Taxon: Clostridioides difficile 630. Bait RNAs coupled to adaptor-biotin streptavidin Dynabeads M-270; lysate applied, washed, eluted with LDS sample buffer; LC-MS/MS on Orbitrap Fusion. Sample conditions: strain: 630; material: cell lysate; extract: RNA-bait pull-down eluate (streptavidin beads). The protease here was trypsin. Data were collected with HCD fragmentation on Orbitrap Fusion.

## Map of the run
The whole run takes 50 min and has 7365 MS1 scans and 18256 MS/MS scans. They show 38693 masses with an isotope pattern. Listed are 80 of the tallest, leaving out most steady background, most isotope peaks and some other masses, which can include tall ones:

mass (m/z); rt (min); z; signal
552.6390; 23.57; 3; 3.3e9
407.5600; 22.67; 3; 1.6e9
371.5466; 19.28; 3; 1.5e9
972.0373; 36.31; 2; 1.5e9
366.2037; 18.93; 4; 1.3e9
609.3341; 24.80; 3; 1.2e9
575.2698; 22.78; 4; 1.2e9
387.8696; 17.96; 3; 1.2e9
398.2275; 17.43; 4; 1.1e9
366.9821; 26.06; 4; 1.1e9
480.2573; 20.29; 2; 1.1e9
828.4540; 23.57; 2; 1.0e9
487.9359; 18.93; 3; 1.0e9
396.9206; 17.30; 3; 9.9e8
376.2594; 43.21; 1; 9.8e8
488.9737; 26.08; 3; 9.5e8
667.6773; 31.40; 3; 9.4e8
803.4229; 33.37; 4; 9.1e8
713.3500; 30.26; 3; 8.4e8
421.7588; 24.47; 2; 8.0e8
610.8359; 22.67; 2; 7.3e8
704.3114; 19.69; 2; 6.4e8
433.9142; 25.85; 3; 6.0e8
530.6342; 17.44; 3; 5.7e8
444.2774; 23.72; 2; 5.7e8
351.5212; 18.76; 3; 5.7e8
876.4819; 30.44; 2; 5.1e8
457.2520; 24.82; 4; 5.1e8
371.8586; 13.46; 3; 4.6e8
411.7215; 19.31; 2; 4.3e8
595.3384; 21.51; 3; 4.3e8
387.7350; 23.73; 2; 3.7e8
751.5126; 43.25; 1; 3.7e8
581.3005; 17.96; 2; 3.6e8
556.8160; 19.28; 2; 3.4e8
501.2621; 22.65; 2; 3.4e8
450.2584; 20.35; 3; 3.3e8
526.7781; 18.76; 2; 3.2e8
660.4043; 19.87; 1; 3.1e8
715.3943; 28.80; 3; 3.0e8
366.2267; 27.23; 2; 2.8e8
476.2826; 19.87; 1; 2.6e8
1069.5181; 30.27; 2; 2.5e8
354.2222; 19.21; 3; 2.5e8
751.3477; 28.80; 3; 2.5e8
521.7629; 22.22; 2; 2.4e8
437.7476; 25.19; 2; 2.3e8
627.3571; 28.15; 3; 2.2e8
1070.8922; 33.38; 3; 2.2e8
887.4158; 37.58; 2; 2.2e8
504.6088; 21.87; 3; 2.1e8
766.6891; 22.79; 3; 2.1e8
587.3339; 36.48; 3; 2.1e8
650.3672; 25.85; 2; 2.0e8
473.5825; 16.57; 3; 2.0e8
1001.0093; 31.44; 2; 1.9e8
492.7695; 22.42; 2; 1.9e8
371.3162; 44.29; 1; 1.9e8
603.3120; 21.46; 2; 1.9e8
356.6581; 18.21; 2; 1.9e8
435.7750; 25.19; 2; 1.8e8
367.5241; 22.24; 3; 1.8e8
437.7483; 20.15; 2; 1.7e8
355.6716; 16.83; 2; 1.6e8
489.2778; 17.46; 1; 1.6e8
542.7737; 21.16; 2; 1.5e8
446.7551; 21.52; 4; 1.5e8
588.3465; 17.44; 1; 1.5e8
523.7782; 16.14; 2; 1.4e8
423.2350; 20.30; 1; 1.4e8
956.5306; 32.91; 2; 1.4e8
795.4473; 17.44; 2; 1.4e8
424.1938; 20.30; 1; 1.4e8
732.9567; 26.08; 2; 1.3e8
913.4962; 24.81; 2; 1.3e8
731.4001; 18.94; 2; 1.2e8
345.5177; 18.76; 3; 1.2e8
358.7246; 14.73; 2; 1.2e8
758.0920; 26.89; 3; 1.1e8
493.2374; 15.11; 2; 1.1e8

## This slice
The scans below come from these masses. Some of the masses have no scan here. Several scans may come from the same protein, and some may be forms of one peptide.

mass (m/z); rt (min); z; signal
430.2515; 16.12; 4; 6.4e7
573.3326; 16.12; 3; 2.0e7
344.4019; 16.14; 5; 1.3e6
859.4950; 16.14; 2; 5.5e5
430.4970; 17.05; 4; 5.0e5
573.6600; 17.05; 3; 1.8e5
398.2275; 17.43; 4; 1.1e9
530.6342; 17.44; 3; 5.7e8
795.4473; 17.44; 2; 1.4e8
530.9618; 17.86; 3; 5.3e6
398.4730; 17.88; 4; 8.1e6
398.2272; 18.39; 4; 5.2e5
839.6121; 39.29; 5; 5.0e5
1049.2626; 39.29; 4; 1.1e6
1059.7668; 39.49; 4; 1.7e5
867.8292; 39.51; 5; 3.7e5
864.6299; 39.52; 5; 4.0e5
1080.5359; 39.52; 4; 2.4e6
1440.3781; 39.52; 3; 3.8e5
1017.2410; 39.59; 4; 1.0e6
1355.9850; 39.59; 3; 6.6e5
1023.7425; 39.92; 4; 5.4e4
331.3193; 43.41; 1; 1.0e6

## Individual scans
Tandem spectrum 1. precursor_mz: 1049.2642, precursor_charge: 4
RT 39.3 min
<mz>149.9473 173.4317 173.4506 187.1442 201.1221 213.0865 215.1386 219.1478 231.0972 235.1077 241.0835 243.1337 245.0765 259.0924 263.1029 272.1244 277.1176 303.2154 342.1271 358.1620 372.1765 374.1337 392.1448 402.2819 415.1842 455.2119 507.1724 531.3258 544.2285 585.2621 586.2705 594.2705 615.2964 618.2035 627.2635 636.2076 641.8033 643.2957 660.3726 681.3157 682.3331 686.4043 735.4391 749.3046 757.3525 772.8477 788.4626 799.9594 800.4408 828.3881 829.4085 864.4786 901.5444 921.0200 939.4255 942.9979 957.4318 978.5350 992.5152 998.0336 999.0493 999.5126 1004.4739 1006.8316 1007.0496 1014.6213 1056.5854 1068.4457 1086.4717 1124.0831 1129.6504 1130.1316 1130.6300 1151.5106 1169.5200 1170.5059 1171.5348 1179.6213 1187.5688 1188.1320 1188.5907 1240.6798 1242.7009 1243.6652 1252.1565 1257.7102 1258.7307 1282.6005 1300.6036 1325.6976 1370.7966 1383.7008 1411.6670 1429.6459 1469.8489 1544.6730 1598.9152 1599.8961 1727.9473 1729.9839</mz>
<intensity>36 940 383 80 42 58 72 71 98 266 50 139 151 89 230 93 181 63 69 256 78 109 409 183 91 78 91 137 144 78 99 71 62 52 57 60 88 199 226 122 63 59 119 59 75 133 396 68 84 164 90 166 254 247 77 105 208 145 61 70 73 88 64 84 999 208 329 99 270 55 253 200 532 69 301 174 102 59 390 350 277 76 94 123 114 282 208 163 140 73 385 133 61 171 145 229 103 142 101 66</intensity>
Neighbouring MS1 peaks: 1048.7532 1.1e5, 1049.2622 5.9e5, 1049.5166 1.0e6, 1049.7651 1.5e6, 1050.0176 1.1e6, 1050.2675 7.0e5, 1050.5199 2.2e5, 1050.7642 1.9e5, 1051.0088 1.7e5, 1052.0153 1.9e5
Fragment matches: y2 +RK 303.2154 | y3 +V 402.2819 | y4 +E 531.3258 | y5 +E 660.3726 | y6 +K 788.4626 | y7 +I 901.5444 | y8 +I 1014.6213 | y9 +D 1129.6504 | y10 +Q 1257.7102 | y11 +L 1370.7966 | y12 +V 1469.8489 | y12^2+ 735.4391 | y13 +E 1598.9152 | y13^2+ 799.9594 | y14 +E 1727.9473 | y14^2+ 864.4786 | y15^2+ +I 921.0200 | y16^2+ +D 978.5350 | y17^2+ +G 1007.0496 | y18^2+ +V 1056.5854 | y21^2+ +EDF 1252.1565 | y22^2+ +F 1325.6976 | b2 +EE 259.0924 | b6 681.3157 | b7 +F 828.3881 | b8 +E 957.4318 | b9 +E 1086.4717 | b10^2+ +T 594.2705 | b11 +L 1300.6036 | b12 +E 1429.6459 | b13 +D 1544.6730 | b13^2+ 772.8477 | y10-NH3 1240.6798 | y17-H2O^2+ 998.0336 | b2-H2O 241.0835 | b3-H2O 342.1271 | b4-H2O 455.2119 | b8-H2O 939.4255 | b10-H2O 1169.5200 | b10-H2O^2+ 585.2621 | b11-H2O 1282.6005 | b11-H2O^2+ 641.8033 | a2 231.0972 | int TL-CO 187.1442 | int TL 215.1386 | int DF-CO 235.1077 | int LE 243.1337 | int ED 245.0765 | int DF 263.1029 | int VGD 272.1244 | int FE 277.1176 | int LED 358.1620 | int IEE 372.1765 | int EDF-H2O 374.1337 | int EDF 392.1448 | int GDIE 415.1842 | int DFED 507.1724
Peptide call: EETLAHFEETLEDFEDFVGDIEEVLQDIIKEEVRK (confidence 0.99)
From: Polyribonucleotide nucleotidyltransferase (pnp, Q18BI4)

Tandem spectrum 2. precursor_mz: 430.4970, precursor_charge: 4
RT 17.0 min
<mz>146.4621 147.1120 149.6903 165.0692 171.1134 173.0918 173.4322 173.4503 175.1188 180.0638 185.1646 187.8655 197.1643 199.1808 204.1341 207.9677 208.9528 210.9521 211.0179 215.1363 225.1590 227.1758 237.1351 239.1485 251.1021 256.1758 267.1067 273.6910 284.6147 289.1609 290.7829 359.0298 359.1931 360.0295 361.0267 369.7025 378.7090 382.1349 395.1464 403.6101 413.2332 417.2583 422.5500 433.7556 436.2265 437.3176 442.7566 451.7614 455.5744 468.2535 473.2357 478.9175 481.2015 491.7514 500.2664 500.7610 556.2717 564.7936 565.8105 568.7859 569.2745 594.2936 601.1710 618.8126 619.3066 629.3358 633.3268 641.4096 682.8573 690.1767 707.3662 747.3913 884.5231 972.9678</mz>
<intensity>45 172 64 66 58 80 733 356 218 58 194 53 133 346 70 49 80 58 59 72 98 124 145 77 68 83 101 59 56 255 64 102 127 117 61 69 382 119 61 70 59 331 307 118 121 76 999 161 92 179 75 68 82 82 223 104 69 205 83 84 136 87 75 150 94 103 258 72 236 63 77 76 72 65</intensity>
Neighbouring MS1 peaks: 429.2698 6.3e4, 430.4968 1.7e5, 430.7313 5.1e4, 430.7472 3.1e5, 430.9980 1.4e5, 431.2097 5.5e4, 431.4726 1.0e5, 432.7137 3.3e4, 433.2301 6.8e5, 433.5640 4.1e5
Fragment matches: y1 +K 147.1120 | y3 +NR 417.2583 | y5 +PD 629.3358 | y7 +VR 884.5231 | y7^2+ 442.7566 | y8^2+ +N[Deamidated] 500.2664 | y9^2+ +E 564.7936 | y10^2+ +H 633.3268 | y10^3+ 422.5500 | y11^2+ +V 682.8573 | y11^3+ 455.5744 | y7-H2O^2+ 433.7556 | y8-NH3^2+ 491.7514 | y9-NH3^2+ 556.2717 | b2-NH3 225.1590 | b4-NH3 437.3176 | int HEN[Deamidated] 382.1349
Peptide call: KLIVHEN[Deamidated]VRPDNRK (confidence 0.99)
From: Polyribonucleotide nucleotidyltransferase (pnp, Q18BI4)

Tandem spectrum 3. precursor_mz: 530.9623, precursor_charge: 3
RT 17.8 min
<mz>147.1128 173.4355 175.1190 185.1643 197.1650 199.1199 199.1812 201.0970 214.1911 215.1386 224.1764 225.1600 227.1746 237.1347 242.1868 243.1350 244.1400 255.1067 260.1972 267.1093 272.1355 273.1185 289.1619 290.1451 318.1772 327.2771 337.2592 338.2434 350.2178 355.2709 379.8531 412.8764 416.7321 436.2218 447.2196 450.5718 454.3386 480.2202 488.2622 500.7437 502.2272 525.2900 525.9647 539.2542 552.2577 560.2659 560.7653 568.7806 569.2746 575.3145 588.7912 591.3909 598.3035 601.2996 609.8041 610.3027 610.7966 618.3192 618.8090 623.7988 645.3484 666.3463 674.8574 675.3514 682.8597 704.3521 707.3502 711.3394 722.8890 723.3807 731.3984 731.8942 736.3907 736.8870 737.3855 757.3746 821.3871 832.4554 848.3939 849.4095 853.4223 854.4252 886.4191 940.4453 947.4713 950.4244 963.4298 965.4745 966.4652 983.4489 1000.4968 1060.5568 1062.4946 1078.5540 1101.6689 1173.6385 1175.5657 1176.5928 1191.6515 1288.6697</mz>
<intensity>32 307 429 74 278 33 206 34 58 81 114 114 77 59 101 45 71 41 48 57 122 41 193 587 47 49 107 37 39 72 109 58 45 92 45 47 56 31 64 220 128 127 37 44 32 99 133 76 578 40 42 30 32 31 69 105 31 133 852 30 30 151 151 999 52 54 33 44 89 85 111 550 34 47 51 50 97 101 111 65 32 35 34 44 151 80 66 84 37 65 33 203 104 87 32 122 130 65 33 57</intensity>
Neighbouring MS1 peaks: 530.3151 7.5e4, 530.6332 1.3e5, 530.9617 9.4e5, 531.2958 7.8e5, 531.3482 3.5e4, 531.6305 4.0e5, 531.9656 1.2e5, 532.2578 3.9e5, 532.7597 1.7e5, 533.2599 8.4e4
Against scan 2, this peptide measures about 128.09 Da lighter. Moved by the same mass, divided by the ion's charge: that scan's y8^2+ to 436.2218 (y7^2+ here), y9^2+ to 500.7437 (y8^2+ here), y10^2+ to 569.2746 (y9^2+ here), y11^2+ to 618.8090 (y10^2+ here), y11^3+ to 412.8764 (y10^3+ here).
Fragment matches: y1 +R 175.1190 | y2 +N[Deamidated] 290.1451 | y4 +PD 502.2272 | y7^2+ +NVR 436.2218 | y8^2+ +E 500.7437 | y9^2+ +H 569.2746 | y10^2+ +V 618.8090 | y10^3+ 412.8764 | y11^2+ +I 675.3514 | y11^3+ 450.5718 | y12^2+ +L 731.8942 | y12^3+ 488.2622 | b2 +KL 242.1868 | b3 +I 355.2709 | b4 +V 454.3386 | y2-H2O 272.1355 | y2-NH3 273.1185 | y7-H2O 853.4223 | y8-NH3 983.4489 | y9-H2O^2+ 560.2659 | y9-NH3^2+ 560.7653 | y10-H2O^2+ 609.8041 | y11-H2O^2+ 666.3463 | y12-H2O^2+ 722.8890 | y12-NH3^2+ 723.3807 | b2-H2O 224.1764 | b2-NH3 225.1600 | b3-H2O 337.2592 | b3-NH3 338.2434 | a2 214.1911 | a3 327.2771 | parent-NH3^3+ 525.2900 | int LI-CO 199.1812 | int LI 227.1746 | int VH 237.1347 | int HE 267.1093 | int IVH 350.2178 | int VHEN 480.2202 | y7-H2O isotope 854.4252
Peptide call: KLIVHENVRPDN[Deamidated]R (confidence 0.99)
From: Polyribonucleotide nucleotidyltransferase (pnp, Q18BI4)

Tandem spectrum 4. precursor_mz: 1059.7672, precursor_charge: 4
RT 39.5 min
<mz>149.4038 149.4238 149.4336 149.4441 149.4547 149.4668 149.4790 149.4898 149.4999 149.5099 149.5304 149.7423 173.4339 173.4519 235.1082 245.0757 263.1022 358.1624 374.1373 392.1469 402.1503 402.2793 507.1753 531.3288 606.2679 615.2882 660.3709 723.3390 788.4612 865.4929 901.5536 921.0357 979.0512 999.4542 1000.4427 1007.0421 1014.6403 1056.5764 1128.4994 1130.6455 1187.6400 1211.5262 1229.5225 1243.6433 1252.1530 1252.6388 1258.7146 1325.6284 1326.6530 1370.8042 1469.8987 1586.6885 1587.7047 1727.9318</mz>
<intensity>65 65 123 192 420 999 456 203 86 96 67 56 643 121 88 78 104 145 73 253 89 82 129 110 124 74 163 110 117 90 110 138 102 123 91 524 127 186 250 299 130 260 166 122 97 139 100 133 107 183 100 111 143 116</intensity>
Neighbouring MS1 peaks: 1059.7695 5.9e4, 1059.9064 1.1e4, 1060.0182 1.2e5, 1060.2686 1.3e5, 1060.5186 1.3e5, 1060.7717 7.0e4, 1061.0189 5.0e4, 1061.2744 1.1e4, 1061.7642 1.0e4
Relative to scan 1, the neutral mass is about 42.01 Da heavier. The peaks in common include scan 1's y7, y8, y11, y14, y15^2+, y17^2+, y18^2+ and y21^2+. Shifted by that mass: that scan's b6 to 723.3390, b8 to 999.4542, b9 to 1128.4994, b13 to 1586.6885.
Fragment matches: y3 +VRK 402.2793 | y4 +E 531.3288 | y5 +E 660.3709 | y6 +K 788.4612 | y7 +I 901.5536 | y8 +I 1014.6403 | y11 +LQD 1370.8042 | y14 +EEV 1727.9318 | y15^2+ +I 921.0357 | y17^2+ +GD 1007.0421 | y18^2+ +V 1056.5764 | y20^2+ +DF 1187.6400 | y21^2+ +E 1252.1530 | b3 +[Acetyl]-EET 402.1503 | b6 +LAH 723.3390 | b8 +FE 999.4542 | b9 +E 1128.4994 | b10 +T 1229.5225 | b13 +LED 1586.6885 | y21-NH3^2+ 1243.6433 | b10-H2O 1211.5262 | b10-H2O^2+ 606.2679 | int LED 358.1624 | int EDF-H2O 374.1373 | int EDF 392.1469 | int DFED 507.1753 | b13 isotope 1587.7047
Peptide call: [Acetyl]-EETLAHFEETLEDFEDFVGDIEEVLQDIIKEEVRK (confidence 0.85)
From: Polyribonucleotide nucleotidyltransferase (pnp, Q18BI4)

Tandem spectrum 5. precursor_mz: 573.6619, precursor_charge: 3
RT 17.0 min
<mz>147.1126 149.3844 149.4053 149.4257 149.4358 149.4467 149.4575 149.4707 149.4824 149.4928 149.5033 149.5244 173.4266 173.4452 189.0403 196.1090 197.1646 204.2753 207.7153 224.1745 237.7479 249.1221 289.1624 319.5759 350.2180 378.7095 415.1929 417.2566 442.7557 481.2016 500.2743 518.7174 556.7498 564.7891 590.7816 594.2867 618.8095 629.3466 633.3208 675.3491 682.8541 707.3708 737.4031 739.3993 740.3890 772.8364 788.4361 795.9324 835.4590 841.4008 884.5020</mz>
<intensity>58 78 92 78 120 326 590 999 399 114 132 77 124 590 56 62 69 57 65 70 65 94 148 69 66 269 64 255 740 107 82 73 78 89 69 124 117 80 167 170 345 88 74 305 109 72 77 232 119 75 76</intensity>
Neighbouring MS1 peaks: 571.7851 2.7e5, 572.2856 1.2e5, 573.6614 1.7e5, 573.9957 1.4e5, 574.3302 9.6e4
The same neutral mass as scan 2, at another charge and at about the same time. Recurring here: scan 2's y1, y3, y5, y7^2+, y8^2+, y9^2+, y10^2+ and y11^2+.
Fragment matches: y1 +K 147.1126 | y3 +NR 417.2566 | y5 +PD 629.3466 | y7 +VR 884.5020 | y7^2+ 442.7557 | y8^2+ +N[Deamidated] 500.2743 | y9^2+ +E 564.7891 | y10^2+ +H 633.3208 | y11^2+ +V 682.8541 | y12^2+ +I 739.3993 | y13^2+ +L 795.9324 | b7 835.4590 | b2-H2O 224.1745 | int IVH 350.2180 | int VHEN[Deamidated] 481.2016
Peptide call: KLIVHEN[Deamidated]VRPDNRK (confidence 0.99)
From: Polyribonucleotide nucleotidyltransferase (pnp, Q18BI4)

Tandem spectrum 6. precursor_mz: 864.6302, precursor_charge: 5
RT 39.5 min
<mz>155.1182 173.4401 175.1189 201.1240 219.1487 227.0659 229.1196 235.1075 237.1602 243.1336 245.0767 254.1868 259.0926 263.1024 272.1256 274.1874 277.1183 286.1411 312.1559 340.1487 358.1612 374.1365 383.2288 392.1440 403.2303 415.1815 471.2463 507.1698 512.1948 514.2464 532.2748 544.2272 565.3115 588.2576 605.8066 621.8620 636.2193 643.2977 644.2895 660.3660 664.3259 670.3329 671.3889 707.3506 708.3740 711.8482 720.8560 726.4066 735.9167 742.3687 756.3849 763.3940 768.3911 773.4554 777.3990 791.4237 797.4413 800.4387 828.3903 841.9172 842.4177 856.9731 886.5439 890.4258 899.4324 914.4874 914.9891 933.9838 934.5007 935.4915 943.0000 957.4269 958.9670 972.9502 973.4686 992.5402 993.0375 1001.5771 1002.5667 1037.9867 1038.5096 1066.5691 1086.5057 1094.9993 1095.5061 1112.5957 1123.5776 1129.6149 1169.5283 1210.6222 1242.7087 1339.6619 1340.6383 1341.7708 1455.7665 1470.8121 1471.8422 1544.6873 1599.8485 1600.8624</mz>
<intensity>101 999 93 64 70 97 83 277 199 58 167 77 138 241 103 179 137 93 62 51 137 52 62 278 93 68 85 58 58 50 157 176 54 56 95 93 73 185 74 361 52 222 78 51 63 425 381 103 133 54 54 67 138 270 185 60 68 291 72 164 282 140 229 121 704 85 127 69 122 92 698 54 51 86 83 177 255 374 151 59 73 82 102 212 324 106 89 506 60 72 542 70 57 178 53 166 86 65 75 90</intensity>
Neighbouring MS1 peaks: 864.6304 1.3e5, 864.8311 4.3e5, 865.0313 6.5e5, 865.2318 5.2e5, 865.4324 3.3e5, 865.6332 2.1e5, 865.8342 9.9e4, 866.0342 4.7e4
Fragment matches: y1 +R 175.1189 | y2 +V 274.1874 | y3 +E 403.2303 | y4 +E 532.2748 | y5 +K 660.3660 | y6 +I 773.4554 | y7 +I 886.5439 | y8 +D 1001.5771 | y9 +Q 1129.6149 | y9^2+ 565.3115 | y10 +L 1242.7087 | y10^2+ 621.8620 | y11 +V 1341.7708 | y11^2+ 671.3889 | y12 +E 1470.8121 | y12^2+ 735.9167 | y13 +E 1599.8485 | y13^2+ 800.4387 | y14^2+ +I 856.9731 | y15^2+ +D 914.4874 | y16^2+ +G 943.0000 | y17^2+ +V 992.5402 | y19^2+ +DF 1123.5776 | b2 +[Delta:H(2)C(2)]-VK 254.1868 | b3 +E 383.2288 | b6 +ETL 726.4066 | b7 +A 797.4413 | b8 +H 934.5007 | b10 +FE 1210.6222 | b10^2+ 605.8066 | b11 +E 1339.6619 | b11^2+ 670.3329 | b12^2+ +T 720.8560 | b13^2+ +L 777.3990 | b14^2+ +E 841.9172 | b15^2+ +D 899.4324 | b16^2+ +F 972.9502 | b18^2+ +ED 1094.9993 | y9-NH3 1112.5957 | y13-H2O^2+ 791.4237 | y16-H2O^2+ 933.9838 | b2-NH3 237.1602 | b12-H2O^2+ 711.8482 | b13-H2O^2+ 768.3911 | b15-H2O^2+ 890.4258 | b18-NH3^2+ 1086.5057 | int DI-CO 201.1240 | int ED-H2O 227.0659 | int DI 229.1196 | int DF-CO 235.1075 | int LE 243.1336 | int ED 245.0767 | int EE 259.0926 | int DF 263.1024 | int VGD 272.1256 | int FE 277.1183 | int GDI 286.1411 | int LED-H2O 340.1487 | int LED 358.1612 | int EDF-H2O 374.1365 | int EDF 392.1440 | int GDIE 415.1815 | int IEEV 471.2463 | int DFED 507.1698 | b14^2+ isotope 842.4177 | y15^2+ isotope 914.9891 | y17^2+ isotope 993.0375 | b18^2+ isotope 1095.5061 | y13 isotope 1600.8624
Peptide call: [Delta:H(2)C(2)]-VKEETLAHFEETLEDFEDFVGDIEEVLQDIIKEEVR (confidence 0.85)
From: Polyribonucleotide nucleotidyltransferase (pnp, Q18BI4)

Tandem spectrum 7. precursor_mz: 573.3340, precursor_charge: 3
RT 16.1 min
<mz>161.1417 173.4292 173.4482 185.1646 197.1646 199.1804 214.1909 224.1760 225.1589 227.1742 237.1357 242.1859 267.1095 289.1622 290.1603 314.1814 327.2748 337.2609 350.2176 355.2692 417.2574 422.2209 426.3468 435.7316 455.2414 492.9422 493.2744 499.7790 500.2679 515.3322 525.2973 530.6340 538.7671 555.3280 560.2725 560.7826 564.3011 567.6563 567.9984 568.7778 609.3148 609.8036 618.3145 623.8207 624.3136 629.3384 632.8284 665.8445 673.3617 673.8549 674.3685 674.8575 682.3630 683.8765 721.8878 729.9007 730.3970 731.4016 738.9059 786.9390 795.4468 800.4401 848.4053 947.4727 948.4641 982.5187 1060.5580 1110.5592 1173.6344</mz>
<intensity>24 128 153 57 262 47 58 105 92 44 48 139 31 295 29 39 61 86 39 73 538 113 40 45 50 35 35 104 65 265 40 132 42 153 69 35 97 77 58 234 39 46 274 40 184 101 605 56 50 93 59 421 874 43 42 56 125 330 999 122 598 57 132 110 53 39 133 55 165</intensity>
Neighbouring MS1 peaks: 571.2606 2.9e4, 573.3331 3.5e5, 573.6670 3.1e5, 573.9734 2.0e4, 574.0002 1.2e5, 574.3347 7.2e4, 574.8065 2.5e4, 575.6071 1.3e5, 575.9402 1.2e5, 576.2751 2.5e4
Against scan 2, this peptide measures about 0.98 Da lighter. Recurring here: scan 2's y3 and y5. Moved by the same mass, divided by the ion's charge: scan 2's y8^2+ to 499.7790, y9^2+ to 564.3011, y10^2+ to 632.8284, y11^2+ to 682.3630, y11^3+ to 455.2414.
Fragment matches: y3 +NRK 417.2574 | y5 +PD 629.3384 | y8^2+ +NVR 499.7790 | y9^2+ +E 564.3011 | y10^2+ +H 632.8284 | y11^2+ +V 682.3630 | y11^3+ 455.2414 | y12^2+ +I 738.9059 | y12^3+ 492.9422 | y13^2+ +L 795.4468 | y13^3+ 530.6340 | b2 +KL 242.1859 | b3 +I 355.2692 | y9-NH3 1110.5592 | y10-H2O^2+ 623.8207 | y10-NH3^2+ 624.3136 | y11-H2O^2+ 673.3617 | y11-NH3^2+ 673.8549 | y12-H2O^2+ 729.9007 | y12-NH3^2+ 730.3970 | y13-NH3^2+ 786.9390 | b2-H2O 224.1760 | b2-NH3 225.1589 | b3-H2O 337.2609 | a2 214.1909 | a3 327.2748 | parent-NH3^3+ 567.6563 | int LI-CO 199.1804 | int LI 227.1742 | int VH 237.1357 | int HE 267.1095 | int IVH 350.2176 | y12^3+ isotope 493.2744
Peptide call: KLIVHENVRPDNRK (confidence 0.99)
From: Polyribonucleotide nucleotidyltransferase (pnp, Q18BI4)

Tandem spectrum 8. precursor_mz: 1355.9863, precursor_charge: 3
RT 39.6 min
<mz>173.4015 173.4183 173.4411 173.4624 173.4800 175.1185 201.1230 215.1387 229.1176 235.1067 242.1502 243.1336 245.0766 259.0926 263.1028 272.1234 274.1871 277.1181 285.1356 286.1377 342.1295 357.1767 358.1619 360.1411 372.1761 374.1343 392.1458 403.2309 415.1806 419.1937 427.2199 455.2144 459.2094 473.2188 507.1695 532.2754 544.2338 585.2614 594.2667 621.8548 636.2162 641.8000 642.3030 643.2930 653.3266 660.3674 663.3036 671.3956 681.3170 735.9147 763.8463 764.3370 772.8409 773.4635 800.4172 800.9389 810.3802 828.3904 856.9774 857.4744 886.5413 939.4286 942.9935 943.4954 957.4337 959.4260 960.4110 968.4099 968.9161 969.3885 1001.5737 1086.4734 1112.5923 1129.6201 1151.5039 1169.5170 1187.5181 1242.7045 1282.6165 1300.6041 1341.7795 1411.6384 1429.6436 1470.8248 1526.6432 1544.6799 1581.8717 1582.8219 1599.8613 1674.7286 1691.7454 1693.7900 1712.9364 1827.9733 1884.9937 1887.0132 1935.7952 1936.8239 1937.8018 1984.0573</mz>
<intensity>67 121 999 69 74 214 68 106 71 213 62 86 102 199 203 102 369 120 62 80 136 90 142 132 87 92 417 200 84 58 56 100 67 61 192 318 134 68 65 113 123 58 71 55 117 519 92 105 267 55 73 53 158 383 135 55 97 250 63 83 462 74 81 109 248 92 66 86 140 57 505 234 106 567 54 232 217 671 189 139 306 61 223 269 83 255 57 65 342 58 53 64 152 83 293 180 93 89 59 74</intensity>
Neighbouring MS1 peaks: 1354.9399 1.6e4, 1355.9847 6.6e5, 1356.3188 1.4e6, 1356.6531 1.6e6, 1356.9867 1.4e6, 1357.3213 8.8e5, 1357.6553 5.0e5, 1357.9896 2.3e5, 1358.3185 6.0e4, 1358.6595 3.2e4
Relative to scan 1, the neutral mass is about 128.09 Da lighter. Recurring here: that scan's b7, b8, b9, b10^2+, b11, b12, b13 and b13^2+. Moved by the same mass: scan 1's y2 to 175.1185 (y1 here), y3 to 274.1871 (y2 here), y4 to 403.2309 (y3 here), y5 to 532.2754 (y4 here), y6 to 660.3674 (y5 here).
Fragment matches: y1 +R 175.1185 | y2 +V 274.1871 | y3 +E 403.2309 | y4 +E 532.2754 | y5 +K 660.3674 | y6 +I 773.4635 | y7 +I 886.5413 | y8 +D 1001.5737 | y9 +Q 1129.6201 | y10 +L 1242.7045 | y10^2+ 621.8548 | y11 +V 1341.7795 | y11^2+ 671.3956 | y12 +E 1470.8248 | y12^2+ 735.9147 | y13 +E 1599.8613 | y14 +I 1712.9364 | y14^2+ 856.9774 | y15 +D 1827.9733 | y16 +G 1884.9937 | y16^2+ 942.9935 | y17 +V 1984.0573 | b2 +EE 259.0926 | b3 +T 360.1411 | b4 +L 473.2188 | b6 +AH 681.3170 | b7 +F 828.3904 | b8 +E 957.4337 | b9 +E 1086.4734 | b10 +T 1187.5181 | b10^2+ 594.2667 | b11 +L 1300.6041 | b12 +E 1429.6436 | b13 +D 1544.6799 | b13^2+ 772.8409 | b14 +F 1691.7454 | b16 +ED 1935.7952 | b16^2+ 968.4099 | y9-NH3 1112.5923 | y13-H2O 1581.8717 | y13-NH3 1582.8219 | b3-H2O 342.1295 | b4-H2O 455.2144 | b6-H2O 663.3036 | b7-H2O 810.3802 | b8-H2O 939.4286 | b10-H2O 1169.5170 | b10-H2O^2+ 585.2614 | b11-H2O 1282.6165 | b11-H2O^2+ 641.8000 | b12-H2O 1411.6384 | b13-H2O 1526.6432 | b13-H2O^2+ 763.8463 | a6 653.3266 | int DI-CO 201.1230 | int TL 215.1387 | int DI 229.1176 | int DF-CO 235.1067 | int LQ 242.1502 | int LE 243.1336 | int ED 245.0766 | int DF 263.1028 | int VGD 272.1234 | int FE 277.1181 | int HF 285.1356 | int GDI 286.1377 | int LQD 357.1767 | int LED 358.1619 | int IEE 372.1761 | int EDF-H2O 374.1343 | int EDF 392.1458 | int GDIE 415.1806 | int DFVG 419.1937 | int TLED 459.2094 | int DFED 507.1695 | b11-H2O^2+ isotope 642.3030 | y14^2+ isotope 857.4744 | y16^2+ isotope 943.4954 | b16^2+ isotope 968.9161
Peptide call: EETLAHFEETLEDFEDFVGDIEEVLQDIIKEEVR (confidence 0.99)
From: Polyribonucleotide nucleotidyltransferase (pnp, Q18BI4)

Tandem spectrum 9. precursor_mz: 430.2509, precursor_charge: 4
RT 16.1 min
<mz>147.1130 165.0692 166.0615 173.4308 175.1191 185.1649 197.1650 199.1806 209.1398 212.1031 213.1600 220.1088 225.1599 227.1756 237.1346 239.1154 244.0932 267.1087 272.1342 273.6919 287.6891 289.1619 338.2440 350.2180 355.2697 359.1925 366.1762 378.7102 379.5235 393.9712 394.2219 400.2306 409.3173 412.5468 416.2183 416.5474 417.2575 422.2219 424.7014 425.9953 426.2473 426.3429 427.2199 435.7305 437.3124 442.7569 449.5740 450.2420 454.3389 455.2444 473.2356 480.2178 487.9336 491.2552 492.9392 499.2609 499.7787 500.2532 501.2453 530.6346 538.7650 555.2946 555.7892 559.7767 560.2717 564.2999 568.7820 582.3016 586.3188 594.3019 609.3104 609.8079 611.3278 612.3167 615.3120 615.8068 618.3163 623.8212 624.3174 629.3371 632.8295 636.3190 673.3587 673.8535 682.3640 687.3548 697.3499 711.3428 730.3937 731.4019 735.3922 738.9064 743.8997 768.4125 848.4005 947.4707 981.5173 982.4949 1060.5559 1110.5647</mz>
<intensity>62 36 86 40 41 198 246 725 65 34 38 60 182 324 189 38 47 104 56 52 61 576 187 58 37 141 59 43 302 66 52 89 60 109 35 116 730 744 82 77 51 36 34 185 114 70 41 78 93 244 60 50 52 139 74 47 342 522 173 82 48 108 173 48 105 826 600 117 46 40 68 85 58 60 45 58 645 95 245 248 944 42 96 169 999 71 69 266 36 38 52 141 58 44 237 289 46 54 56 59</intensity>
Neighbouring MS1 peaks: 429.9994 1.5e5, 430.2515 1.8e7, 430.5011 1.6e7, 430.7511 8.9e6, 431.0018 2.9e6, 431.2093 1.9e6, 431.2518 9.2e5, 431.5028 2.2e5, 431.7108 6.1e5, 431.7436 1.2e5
The same neutral mass as scan 7, in a different charge state and at about the same time. The peaks in common include scan 7's y8^2+, y9^2+, y10^2+, y11^2+, y11^3+, y12^2+, y12^3+ and y13^3+.
Fragment matches: y1 +K 147.1130 | y3 +NR 417.2575 | y5 +PD 629.3371 | y7^2+ +VR 442.7569 | y8^2+ +N 499.7787 | y9^2+ +E 564.2999 | y10^2+ +H 632.8295 | y10^3+ 422.2219 | y11^2+ +V 682.3640 | y11^3+ 455.2444 | y12^2+ +I 738.9064 | y12^3+ 492.9392 | y13^3+ +L 530.6346 | b3 +KLI 355.2697 | b4 +V 454.3389 | y3-NH3 400.2306 | y5-H2O 611.3278 | y5-NH3 612.3167 | y6-NH3 768.4125 | y8-NH3 981.5173 | y9-NH3 1110.5647 | y9-H2O^2+ 555.2946 | y9-NH3^2+ 555.7892 | y10-H2O^2+ 623.8212 | y10-NH3^2+ 624.3174 | y11-H2O^2+ 673.3587 | y11-NH3^2+ 673.8535 | y12-NH3^2+ 730.3937 | b2-NH3 225.1599 | b3-NH3 338.2440 | b4-NH3 437.3124 | b5-NH3^2+ 287.6891 | a4 426.3429 | parent-NH3^4+ 425.9953 | int IV-CO 185.1649 | int LI-CO 199.1806 | int VH-CO 209.1398 | int IV 213.1600 | int LI 227.1756 | int VH 237.1346 | int HE-CO 239.1154 | int EN 244.0932 | int HE 267.1087 | int IVH 350.2180 | int VHE 366.1762 | int VHEN 480.2178 | int ENVR 499.2609 | parent-NH3^4+ isotope 426.2473
Peptide call: KLIVHENVRPDNRK (confidence 0.99)
From: Polyribonucleotide nucleotidyltransferase (pnp, Q18BI4)

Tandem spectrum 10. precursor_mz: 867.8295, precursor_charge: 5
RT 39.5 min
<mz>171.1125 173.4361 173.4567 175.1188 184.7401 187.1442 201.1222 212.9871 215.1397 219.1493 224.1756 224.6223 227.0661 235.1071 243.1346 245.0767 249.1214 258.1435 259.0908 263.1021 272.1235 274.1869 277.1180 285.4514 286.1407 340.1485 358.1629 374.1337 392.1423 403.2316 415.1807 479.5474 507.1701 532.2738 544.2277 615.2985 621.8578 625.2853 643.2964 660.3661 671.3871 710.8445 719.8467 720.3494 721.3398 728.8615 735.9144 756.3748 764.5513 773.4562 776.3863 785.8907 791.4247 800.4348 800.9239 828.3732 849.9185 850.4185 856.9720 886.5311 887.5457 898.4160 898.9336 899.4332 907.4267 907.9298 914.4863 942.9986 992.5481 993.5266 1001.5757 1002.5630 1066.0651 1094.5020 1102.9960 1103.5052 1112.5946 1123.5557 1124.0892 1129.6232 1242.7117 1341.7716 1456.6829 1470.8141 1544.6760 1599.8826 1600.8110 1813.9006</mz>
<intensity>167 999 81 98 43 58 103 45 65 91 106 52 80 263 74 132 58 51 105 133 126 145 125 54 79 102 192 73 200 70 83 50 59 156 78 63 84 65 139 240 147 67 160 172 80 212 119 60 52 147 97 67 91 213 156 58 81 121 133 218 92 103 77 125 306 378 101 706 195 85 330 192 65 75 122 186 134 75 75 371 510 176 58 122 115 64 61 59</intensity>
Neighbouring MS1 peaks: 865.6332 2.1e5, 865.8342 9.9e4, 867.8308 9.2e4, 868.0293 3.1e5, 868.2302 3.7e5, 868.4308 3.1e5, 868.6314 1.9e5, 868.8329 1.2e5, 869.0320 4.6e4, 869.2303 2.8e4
Compared with scan 6, this peptide measures about 16.00 Da heavier. The peaks in common include scan 6's y12, y12^2+, y13, y13^2+, y14^2+, y15^2+, y16^2+ and y17^2+. Shifted by that mass, divided by the ion's charge: scan 6's b12^2+ to 728.8615, b14^2+ to 849.9185, b15^2+ to 907.4267, b18^2+ to 1102.9960.
Fragment matches: y1 +R 175.1188 | y2 +V 274.1869 | y3 +E 403.2316 | y4 +E 532.2738 | y5 +K 660.3661 | y6 +I 773.4562 | y7 +I 886.5311 | y8 +D 1001.5757 | y9 +Q 1129.6232 | y10 +L 1242.7117 | y10^2+ 621.8578 | y11 +V 1341.7716 | y11^2+ 671.3871 | y12 +E 1470.8141 | y12^2+ 735.9144 | y13 +E 1599.8826 | y13^2+ 800.4348 | y14^2+ +I 856.9720 | y15^2+ +D 914.4863 | y16^2+ +G 942.9986 | y17^2+ +V 992.5481 | y18^2+ +F 1066.0651 | b12 1456.6829 | b12^2+ 728.8615 | b14^2+ +LE 849.9185 | b15^2+ +D 907.4267 | b18^2+ +FED 1102.9960 | y9-NH3 1112.5946 | y13-H2O^2+ 791.4247 | b12-H2O^2+ 719.8467 | b12-NH3^2+ 720.3494 | b13-H2O^2+ 776.3863 | b15-H2O^2+ 898.4160 | b18-NH3^2+ 1094.5020 | int TL-CO 187.1442 | int TL 215.1397 | int ED-H2O 227.0661 | int DF-CO 235.1071 | int LE 243.1346 | int ED 245.0767 | int FE-CO 249.1214 | int KE 258.1435 | int EE 259.0908 | int DF 263.1021 | int VGD 272.1235 | int FE 277.1180 | int GDI 286.1407 | int LED-H2O 340.1485 | int LED 358.1629 | int EDF-H2O 374.1337 | int EDF 392.1423 | int GDIE 415.1807 | int DFED 507.1701 | b14^2+ isotope 850.4185 | b15^2+ isotope 907.9298 | b18^2+ isotope 1103.5052
Peptide call: [Acetyl]-VKEETLAHFEETLEDFEDFVGDIEEVLQDIIKEEVR (confidence 0.70)
From: Polyribonucleotide nucleotidyltransferase (pnp, Q18BI4), if the peptide is right

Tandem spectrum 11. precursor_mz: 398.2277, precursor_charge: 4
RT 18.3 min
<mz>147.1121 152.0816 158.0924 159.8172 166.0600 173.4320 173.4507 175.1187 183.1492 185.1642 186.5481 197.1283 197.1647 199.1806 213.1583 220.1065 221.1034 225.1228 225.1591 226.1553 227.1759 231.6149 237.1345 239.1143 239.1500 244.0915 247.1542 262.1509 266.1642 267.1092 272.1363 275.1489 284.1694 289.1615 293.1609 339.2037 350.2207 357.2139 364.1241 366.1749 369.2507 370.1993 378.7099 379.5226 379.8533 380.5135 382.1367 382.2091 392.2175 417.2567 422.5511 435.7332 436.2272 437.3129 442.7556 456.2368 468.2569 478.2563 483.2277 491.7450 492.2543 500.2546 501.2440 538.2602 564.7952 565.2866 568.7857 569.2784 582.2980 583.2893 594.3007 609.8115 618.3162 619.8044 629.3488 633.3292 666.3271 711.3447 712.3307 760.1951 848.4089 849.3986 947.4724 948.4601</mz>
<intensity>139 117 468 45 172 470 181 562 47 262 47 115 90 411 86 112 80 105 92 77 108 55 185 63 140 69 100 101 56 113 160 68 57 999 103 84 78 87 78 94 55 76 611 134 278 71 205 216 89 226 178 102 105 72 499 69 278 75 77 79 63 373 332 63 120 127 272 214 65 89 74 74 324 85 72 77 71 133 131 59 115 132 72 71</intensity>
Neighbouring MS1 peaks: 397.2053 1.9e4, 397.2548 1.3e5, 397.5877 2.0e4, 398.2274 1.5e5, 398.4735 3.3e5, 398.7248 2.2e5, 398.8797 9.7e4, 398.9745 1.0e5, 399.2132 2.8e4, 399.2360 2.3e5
Compared with scan 3, the neutral mass is about 0.98 Da lighter. Shared peaks include scan 3's y1. Moved by the same mass, divided by the ion's charge: that scan's y2 to 289.1615, y4 to 501.2440, y7^2+ to 435.7332, y8^2+ to 500.2546, y9^2+ to 568.7857.
Fragment matches: y1 +R 175.1187 | y2 +N 289.1615 | y4 +PD 501.2440 | y6^2+ +VR 378.7099 | y7^2+ +N 435.7332 | y8^2+ +E 500.2546 | y9^2+ +H 568.7857 | y9^3+ 379.5226 | y10^2+ +V 618.3162 | y1-NH3 158.0924 | y2-NH3 272.1363 | y4-H2O 483.2277 | y6-NH3^2+ 370.1993 | y8-NH3^2+ 491.7450 | y10-NH3^2+ 609.8115 | b2-NH3 225.1591 | b4-NH3 437.3129 | int IVH 350.2207 | int VHE 366.1749 | int VRPD 468.2569
Peptide call: KLIVHENVRPDNR (confidence 0.99)
From: Polyribonucleotide nucleotidyltransferase (pnp, Q18BI4)

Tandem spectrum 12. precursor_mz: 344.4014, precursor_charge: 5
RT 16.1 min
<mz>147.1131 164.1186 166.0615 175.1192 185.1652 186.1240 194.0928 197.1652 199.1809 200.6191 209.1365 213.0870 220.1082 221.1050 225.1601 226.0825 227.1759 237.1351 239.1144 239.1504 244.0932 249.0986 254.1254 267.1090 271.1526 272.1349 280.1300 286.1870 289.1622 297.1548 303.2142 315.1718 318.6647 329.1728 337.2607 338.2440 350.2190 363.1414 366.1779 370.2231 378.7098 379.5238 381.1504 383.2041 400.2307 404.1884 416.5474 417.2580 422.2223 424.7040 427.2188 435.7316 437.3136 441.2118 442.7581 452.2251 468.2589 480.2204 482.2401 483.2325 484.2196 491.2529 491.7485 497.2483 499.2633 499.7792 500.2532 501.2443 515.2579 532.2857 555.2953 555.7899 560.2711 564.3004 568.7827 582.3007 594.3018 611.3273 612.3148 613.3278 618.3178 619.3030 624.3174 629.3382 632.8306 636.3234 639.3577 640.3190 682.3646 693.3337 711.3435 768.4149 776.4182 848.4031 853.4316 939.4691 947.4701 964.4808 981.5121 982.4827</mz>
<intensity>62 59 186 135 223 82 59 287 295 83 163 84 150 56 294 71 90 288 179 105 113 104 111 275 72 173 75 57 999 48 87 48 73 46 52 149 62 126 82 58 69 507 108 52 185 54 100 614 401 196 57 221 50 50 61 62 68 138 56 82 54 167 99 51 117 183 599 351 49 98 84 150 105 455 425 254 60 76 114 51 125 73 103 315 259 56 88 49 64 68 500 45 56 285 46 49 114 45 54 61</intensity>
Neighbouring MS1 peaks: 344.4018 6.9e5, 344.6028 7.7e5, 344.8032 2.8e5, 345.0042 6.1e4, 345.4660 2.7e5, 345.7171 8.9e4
The same neutral mass as scan 9, at another charge and at about the same time. The peaks in common include that scan's y3, y5, y7^2+, y8^2+, y9^2+, y10^2+, y10^3+ and y11^2+.
Fragment matches: y1 +K 147.1131 | y2 +R 303.2142 | y3 +N 417.2580 | y4 +D 532.2857 | y5 +P 629.3382 | y5^2+ 315.1718 | y7^2+ +VR 442.7581 | y8^2+ +N 499.7792 | y9^2+ +E 564.3004 | y10^2+ +H 632.8306 | y10^3+ 422.2223 | y11^2+ +V 682.3646 | y2-NH3 286.1870 | y3-NH3 400.2307 | y3-NH3^2+ 200.6191 | y4-NH3 515.2579 | y5-H2O 611.3273 | y5-NH3 612.3148 | y6-NH3 768.4149 | y9-H2O^2+ 555.2953 | y9-NH3^2+ 555.7899 | y10-NH3^2+ 624.3174 | b2-NH3 225.1601 | b3-H2O 337.2607 | b3-NH3 338.2440 | b4-NH3 437.3136 | int IVH 350.2190 | int HEN-H2O 363.1414 | int VHE 366.1779 | int NVR 370.2231 | int HEN 381.1504 | int VRPD 468.2589 | int VHEN 480.2204 | int RPDN 483.2325 | int ENVR 499.2633
Peptide call: KLIVHENVRPDNRK (confidence 0.99)
From: Polyribonucleotide nucleotidyltransferase (pnp, Q18BI4)

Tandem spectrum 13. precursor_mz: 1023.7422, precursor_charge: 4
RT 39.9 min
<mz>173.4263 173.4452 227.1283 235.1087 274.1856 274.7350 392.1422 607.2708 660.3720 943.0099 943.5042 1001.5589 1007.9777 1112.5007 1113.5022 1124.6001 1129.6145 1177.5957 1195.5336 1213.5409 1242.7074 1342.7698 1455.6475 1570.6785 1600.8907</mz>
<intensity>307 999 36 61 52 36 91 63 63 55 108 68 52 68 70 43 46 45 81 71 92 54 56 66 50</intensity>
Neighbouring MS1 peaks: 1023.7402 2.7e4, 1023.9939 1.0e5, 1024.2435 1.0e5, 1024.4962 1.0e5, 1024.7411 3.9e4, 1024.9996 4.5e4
Fragment matches: y2 +VR 274.1856 | y5 +KEE 660.3720 | y8 +DII 1001.5589 | y9 +Q 1129.6145 | y10 +L 1242.7074 | y16^2+ 943.0099 | b9 1112.5007 | b10 +T 1213.5409 | b10^2+ 607.2708 | b12 +LE 1455.6475 | b13 +D 1570.6785 | b10-H2O 1195.5336 | int EDF 392.1422 | y16^2+ isotope 943.5042 | b9 isotope 1113.5022
Peptide call: [Delta:H(2)C(2)]-EETLAHFEETLEDFEDFVGDIEEVLQDIIKEEVR (confidence 0.35)
From: Polyribonucleotide nucleotidyltransferase (pnp, Q18BI4), if the peptide is right

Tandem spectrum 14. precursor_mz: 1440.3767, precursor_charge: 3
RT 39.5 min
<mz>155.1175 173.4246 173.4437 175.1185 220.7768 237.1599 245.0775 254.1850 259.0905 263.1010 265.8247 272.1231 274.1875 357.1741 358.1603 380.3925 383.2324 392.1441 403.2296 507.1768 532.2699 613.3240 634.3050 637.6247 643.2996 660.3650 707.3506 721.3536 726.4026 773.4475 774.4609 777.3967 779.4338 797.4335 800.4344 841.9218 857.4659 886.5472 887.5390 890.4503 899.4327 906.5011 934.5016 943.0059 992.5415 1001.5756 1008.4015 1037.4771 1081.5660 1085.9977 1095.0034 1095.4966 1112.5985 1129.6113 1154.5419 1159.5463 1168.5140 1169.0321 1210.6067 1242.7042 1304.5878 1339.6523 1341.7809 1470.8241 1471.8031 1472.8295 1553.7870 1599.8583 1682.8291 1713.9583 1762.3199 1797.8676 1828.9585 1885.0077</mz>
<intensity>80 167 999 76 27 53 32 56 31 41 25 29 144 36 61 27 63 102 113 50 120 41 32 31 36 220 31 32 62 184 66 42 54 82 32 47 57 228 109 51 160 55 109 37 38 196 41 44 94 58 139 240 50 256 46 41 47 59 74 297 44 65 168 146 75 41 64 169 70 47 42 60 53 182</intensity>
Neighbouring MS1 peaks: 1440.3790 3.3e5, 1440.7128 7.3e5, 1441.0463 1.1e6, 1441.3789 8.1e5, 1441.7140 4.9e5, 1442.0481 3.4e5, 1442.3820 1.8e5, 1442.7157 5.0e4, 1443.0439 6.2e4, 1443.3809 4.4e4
Same neutral mass as scan 6, at another charge and at about the same time. Recurring here: that scan's y9, y10, y11, y12, y13, y13^2+, y16^2+ and y17^2+.
Fragment matches: y1 +R 175.1185 | y2 +V 274.1875 | y3 +E 403.2296 | y4 +E 532.2699 | y5 +K 660.3650 | y6 +I 773.4475 | y7 +I 886.5472 | y8 +D 1001.5756 | y9 +Q 1129.6113 | y10 +L 1242.7042 | y11 +V 1341.7809 | y12 +E 1470.8241 | y13 +E 1599.8583 | y13^2+ 800.4344 | y16 +GDI 1885.0077 | y16^2+ 943.0059 | y17^2+ +V 992.5415 | b2 +[Delta:H(2)C(2)]-VK 254.1850 | b3 +E 383.2324 | b5 +ET 613.3240 | b6 +L 726.4026 | b7 +A 797.4335 | b8 +H 934.5016 | b9 +F 1081.5660 | b10 +E 1210.6067 | b11 +E 1339.6523 | b13 +TL 1553.7870 | b13^2+ 777.3967 | b14 +E 1682.8291 | b14^2+ 841.9218 | b15 +D 1797.8676 | b15^2+ 899.4327 | b17^2+ +FE 1037.4771 | b18^2+ +D 1095.0034 | b19^2+ +F 1168.5140 | y9-NH3 1112.5985 | b2-NH3 237.1599 | b7-H2O 779.4338 | b18-H2O^2+ 1085.9977 | b19-H2O^2+ 1159.5463 | a8 906.5011 | int ED 245.0775 | int EE 259.0905 | int DF 263.1010 | int VGD 272.1231 | int LQD 357.1741 | int LED 358.1603 | int EDF 392.1441 | b18^2+ isotope 1095.4966
Peptide call: [Delta:H(2)C(2)]-VKEETLAHFEETLEDFEDFVGDIEEVLQDIIKEEVR (confidence 0.90)
From: Polyribonucleotide nucleotidyltransferase (pnp, Q18BI4)

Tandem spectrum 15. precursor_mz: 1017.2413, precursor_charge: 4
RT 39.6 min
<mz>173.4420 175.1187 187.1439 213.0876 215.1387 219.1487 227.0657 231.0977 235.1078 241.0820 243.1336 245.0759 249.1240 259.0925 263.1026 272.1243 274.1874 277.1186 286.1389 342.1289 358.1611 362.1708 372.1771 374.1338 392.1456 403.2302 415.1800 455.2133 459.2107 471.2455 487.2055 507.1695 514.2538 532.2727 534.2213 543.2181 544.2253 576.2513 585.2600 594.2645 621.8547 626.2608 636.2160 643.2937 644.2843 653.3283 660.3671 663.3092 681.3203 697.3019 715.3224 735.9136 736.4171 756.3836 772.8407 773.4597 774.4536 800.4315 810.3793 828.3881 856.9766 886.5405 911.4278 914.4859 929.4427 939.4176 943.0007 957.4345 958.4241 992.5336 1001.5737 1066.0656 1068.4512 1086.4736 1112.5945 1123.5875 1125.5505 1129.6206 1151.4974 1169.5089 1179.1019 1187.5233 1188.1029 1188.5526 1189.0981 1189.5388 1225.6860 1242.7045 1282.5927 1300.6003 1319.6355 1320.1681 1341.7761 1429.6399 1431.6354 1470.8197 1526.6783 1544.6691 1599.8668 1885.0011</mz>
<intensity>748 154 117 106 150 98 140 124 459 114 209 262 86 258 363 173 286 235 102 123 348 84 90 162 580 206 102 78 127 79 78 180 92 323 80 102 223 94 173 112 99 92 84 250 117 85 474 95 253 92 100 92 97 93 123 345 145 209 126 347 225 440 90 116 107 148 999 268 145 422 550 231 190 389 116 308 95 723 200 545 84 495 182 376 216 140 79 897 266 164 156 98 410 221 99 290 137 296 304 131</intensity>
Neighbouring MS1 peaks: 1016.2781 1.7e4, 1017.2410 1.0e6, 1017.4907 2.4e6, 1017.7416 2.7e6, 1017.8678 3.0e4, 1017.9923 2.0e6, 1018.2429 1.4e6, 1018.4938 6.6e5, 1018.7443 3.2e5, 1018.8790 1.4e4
Same neutral mass as scan 8, at another charge and at about the same time. Recurring here: that scan's y10^2+, y11, y12, y12^2+, y13, y14^2+, y16 and y16^2+.
Fragment matches: y1 +R 175.1187 | y2 +V 274.1874 | y3 +E 403.2302 | y4 +E 532.2727 | y5 +K 660.3671 | y6 +I 773.4597 | y7 +I 886.5405 | y8 +D 1001.5737 | y9 +Q 1129.6206 | y10 +L 1242.7045 | y10^2+ 621.8547 | y11 +V 1341.7761 | y12 +E 1470.8197 | y12^2+ 735.9136 | y13 +E 1599.8668 | y13^2+ 800.4315 | y14^2+ +I 856.9766 | y15^2+ +D 914.4859 | y16 +G 1885.0011 | y16^2+ 943.0007 | y17^2+ +V 992.5336 | y18^2+ +F 1066.0656 | y19^2+ +D 1123.5875 | y20^2+ +E 1188.1029 | b2 +EE 259.0925 | b6 681.3203 | b7 +F 828.3881 | b8 +E 957.4345 | b9 +E 1086.4736 | b10 +T 1187.5233 | b10^2+ 594.2645 | b11 +L 1300.6003 | b12 +E 1429.6399 | b12^2+ 715.3224 | b13 +D 1544.6691 | b13^2+ 772.8407 | y9-NH3 1112.5945 | y10-NH3 1225.6860 | y20-H2O^2+ 1179.1019 | b2-H2O 241.0820 | b3-H2O 342.1289 | b4-H2O 455.2133 | b6-H2O 663.3092 | b7-H2O 810.3793 | b8-H2O 939.4176 | b9-H2O 1068.4512 | b10-H2O 1169.5089 | b10-H2O^2+ 585.2600 | b11-H2O 1282.5927 | b13-H2O 1526.6783 | a2 231.0977 | a6 653.3283 | a8 929.4427 | int TL-CO 187.1439 | int TL 215.1387 | int ED-H2O 227.0657 | int DF-CO 235.1078 | int LE 243.1336 | int ED 245.0759 | int FE-CO 249.1240 | int DF 263.1026 | int VGD 272.1243 | int FE 277.1186 | int GDI 286.1389 | int LED 358.1611 | int DFV 362.1708 | int IEE 372.1771 | int EDF-H2O 374.1338 | int EDF 392.1456 | int GDIE 415.1800 | int TLED 459.2107 | int IEEV 471.2455 | int DIEE 487.2055 | int DFED 507.1695 | int HFEE 543.2181 | y12^2+ isotope 736.4171
Peptide call: EETLAHFEETLEDFEDFVGDIEEVLQDIIKEEVR (confidence 0.99)
From: Polyribonucleotide nucleotidyltransferase (pnp, Q18BI4)

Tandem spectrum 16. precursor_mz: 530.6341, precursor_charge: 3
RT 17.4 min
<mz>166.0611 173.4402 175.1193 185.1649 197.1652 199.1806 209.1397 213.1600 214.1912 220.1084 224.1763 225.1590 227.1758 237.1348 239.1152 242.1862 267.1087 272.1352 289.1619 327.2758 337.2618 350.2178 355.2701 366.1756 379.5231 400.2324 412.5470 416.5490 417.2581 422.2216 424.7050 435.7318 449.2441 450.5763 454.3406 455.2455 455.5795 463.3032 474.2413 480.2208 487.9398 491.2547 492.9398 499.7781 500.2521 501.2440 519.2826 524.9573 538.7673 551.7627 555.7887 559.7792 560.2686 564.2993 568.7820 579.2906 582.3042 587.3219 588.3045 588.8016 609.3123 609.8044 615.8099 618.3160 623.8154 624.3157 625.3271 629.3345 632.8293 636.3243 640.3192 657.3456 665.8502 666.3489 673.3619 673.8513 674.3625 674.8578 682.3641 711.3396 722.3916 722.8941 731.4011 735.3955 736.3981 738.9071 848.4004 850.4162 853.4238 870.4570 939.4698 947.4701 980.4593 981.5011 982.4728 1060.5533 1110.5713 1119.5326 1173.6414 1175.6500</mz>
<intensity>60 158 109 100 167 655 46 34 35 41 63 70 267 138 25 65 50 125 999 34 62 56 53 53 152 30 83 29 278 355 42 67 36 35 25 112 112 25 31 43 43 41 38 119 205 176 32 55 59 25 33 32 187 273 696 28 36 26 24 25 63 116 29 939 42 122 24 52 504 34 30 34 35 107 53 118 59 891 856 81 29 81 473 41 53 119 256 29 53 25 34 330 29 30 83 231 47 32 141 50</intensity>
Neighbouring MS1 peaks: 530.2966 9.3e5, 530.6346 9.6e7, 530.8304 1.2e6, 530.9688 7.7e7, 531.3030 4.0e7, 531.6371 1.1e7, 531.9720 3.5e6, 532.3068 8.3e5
Same neutral mass as scan 11, at another charge. Shared peaks include scan 11's y1, y2, y4, y7^2+, y8^2+, y9^2+ and y10^2+.
Fragment matches: y1 +R 175.1193 | y2 +N 289.1619 | y4 +PD 501.2440 | y5 +R 657.3456 | y7 +NV 870.4570 | y7^2+ 435.7318 | y8^2+ +E 500.2521 | y9^2+ +H 568.7820 | y10^2+ +V 618.3160 | y10^3+ 412.5470 | y11^2+ +I 674.8578 | y12^2+ +L 731.4011 | y12^3+ 487.9398 | b2 +KL 242.1862 | b3 +I 355.2701 | b4 +V 454.3406 | y2-NH3 272.1352 | y5-NH3 640.3192 | y7-NH3 853.4238 | y8-NH3 982.4728 | y9-NH3 1119.5326 | y9-H2O^2+ 559.7792 | y9-NH3^2+ 560.2686 | y10-H2O^2+ 609.3123 | y10-NH3^2+ 609.8044 | y11-H2O^2+ 665.8502 | y11-NH3^2+ 666.3489 | y12-H2O^2+ 722.3916 | y12-NH3^2+ 722.8941 | b2-H2O 224.1763 | b2-NH3 225.1590 | b3-H2O 337.2618 | a2 214.1912 | a3 327.2758 | parent-NH3^3+ 524.9573 | int IV-CO 185.1649 | int LI-CO 199.1806 | int VH-CO 209.1397 | int IV 213.1600 | int LI 227.1758 | int VH 237.1348 | int HE-CO 239.1152 | int HE 267.1087 | int IVH 350.2178 | int VHE 366.1756 | int LIVH 463.3032 | int VHEN 480.2208
Peptide call: KLIVHENVRPDNR (confidence 0.99)
From: Polyribonucleotide nucleotidyltransferase (pnp, Q18BI4)

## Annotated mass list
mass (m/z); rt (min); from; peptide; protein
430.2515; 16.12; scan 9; KLIVHENVRPDNRK; pnp
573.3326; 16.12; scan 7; KLIVHENVRPDNRK; pnp
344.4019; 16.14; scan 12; KLIVHENVRPDNRK; pnp
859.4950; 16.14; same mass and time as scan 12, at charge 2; KLIVHENVRPDNRK; pnp
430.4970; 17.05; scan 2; KLIVHEN[Deamidated]VRPDNRK; pnp
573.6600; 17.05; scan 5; KLIVHEN[Deamidated]VRPDNRK; pnp
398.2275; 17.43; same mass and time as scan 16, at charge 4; KLIVHENVRPDNR; pnp
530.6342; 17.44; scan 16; KLIVHENVRPDNR; pnp
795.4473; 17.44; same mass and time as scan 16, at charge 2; KLIVHENVRPDNR; pnp
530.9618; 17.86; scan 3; KLIVHENVRPDN[Deamidated]R; pnp
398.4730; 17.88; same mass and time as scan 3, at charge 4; KLIVHENVRPDN[Deamidated]R; pnp
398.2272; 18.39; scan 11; KLIVHENVRPDNR; pnp
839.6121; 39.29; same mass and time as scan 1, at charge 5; EETLAHFEETLEDFEDFVGDIEEVLQDIIKEEVRK; pnp
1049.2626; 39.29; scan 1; EETLAHFEETLEDFEDFVGDIEEVLQDIIKEEVRK; pnp
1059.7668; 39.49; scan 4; [Acetyl]-EETLAHFEETLEDFEDFVGDIEEVLQDIIKEEVRK; pnp
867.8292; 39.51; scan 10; [Acetyl]-VKEETLAHFEETLEDFEDFVGDIEEVLQDIIKEEVR (uncertain); pnp, if the peptide is right
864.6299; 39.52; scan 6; [Delta:H(2)C(2)]-VKEETLAHFEETLEDFEDFVGDIEEVLQDIIKEEVR; pnp
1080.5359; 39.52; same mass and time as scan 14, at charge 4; [Delta:H(2)C(2)]-VKEETLAHFEETLEDFEDFVGDIEEVLQDIIKEEVR; pnp
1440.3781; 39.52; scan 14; [Delta:H(2)C(2)]-VKEETLAHFEETLEDFEDFVGDIEEVLQDIIKEEVR; pnp
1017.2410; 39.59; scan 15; EETLAHFEETLEDFEDFVGDIEEVLQDIIKEEVR; pnp
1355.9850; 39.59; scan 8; EETLAHFEETLEDFEDFVGDIEEVLQDIIKEEVR; pnp
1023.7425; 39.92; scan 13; [Delta:H(2)C(2)]-EETLAHFEETLEDFEDFVGDIEEVLQDIIKEEVR (only a guess); pnp, if the peptide is right
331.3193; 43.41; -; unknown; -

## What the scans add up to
- Scans 1, 2, 3, 4, 5, 6, 7, 8, 9, 11, 12, 14, 15 and 16: 5 peptides of Polyribonucleotide nucleotidyltransferase (pnp, Q18BI4). These scans cover residues 273-322 of its 703 residues. Scans 10 and 13 may belong here too.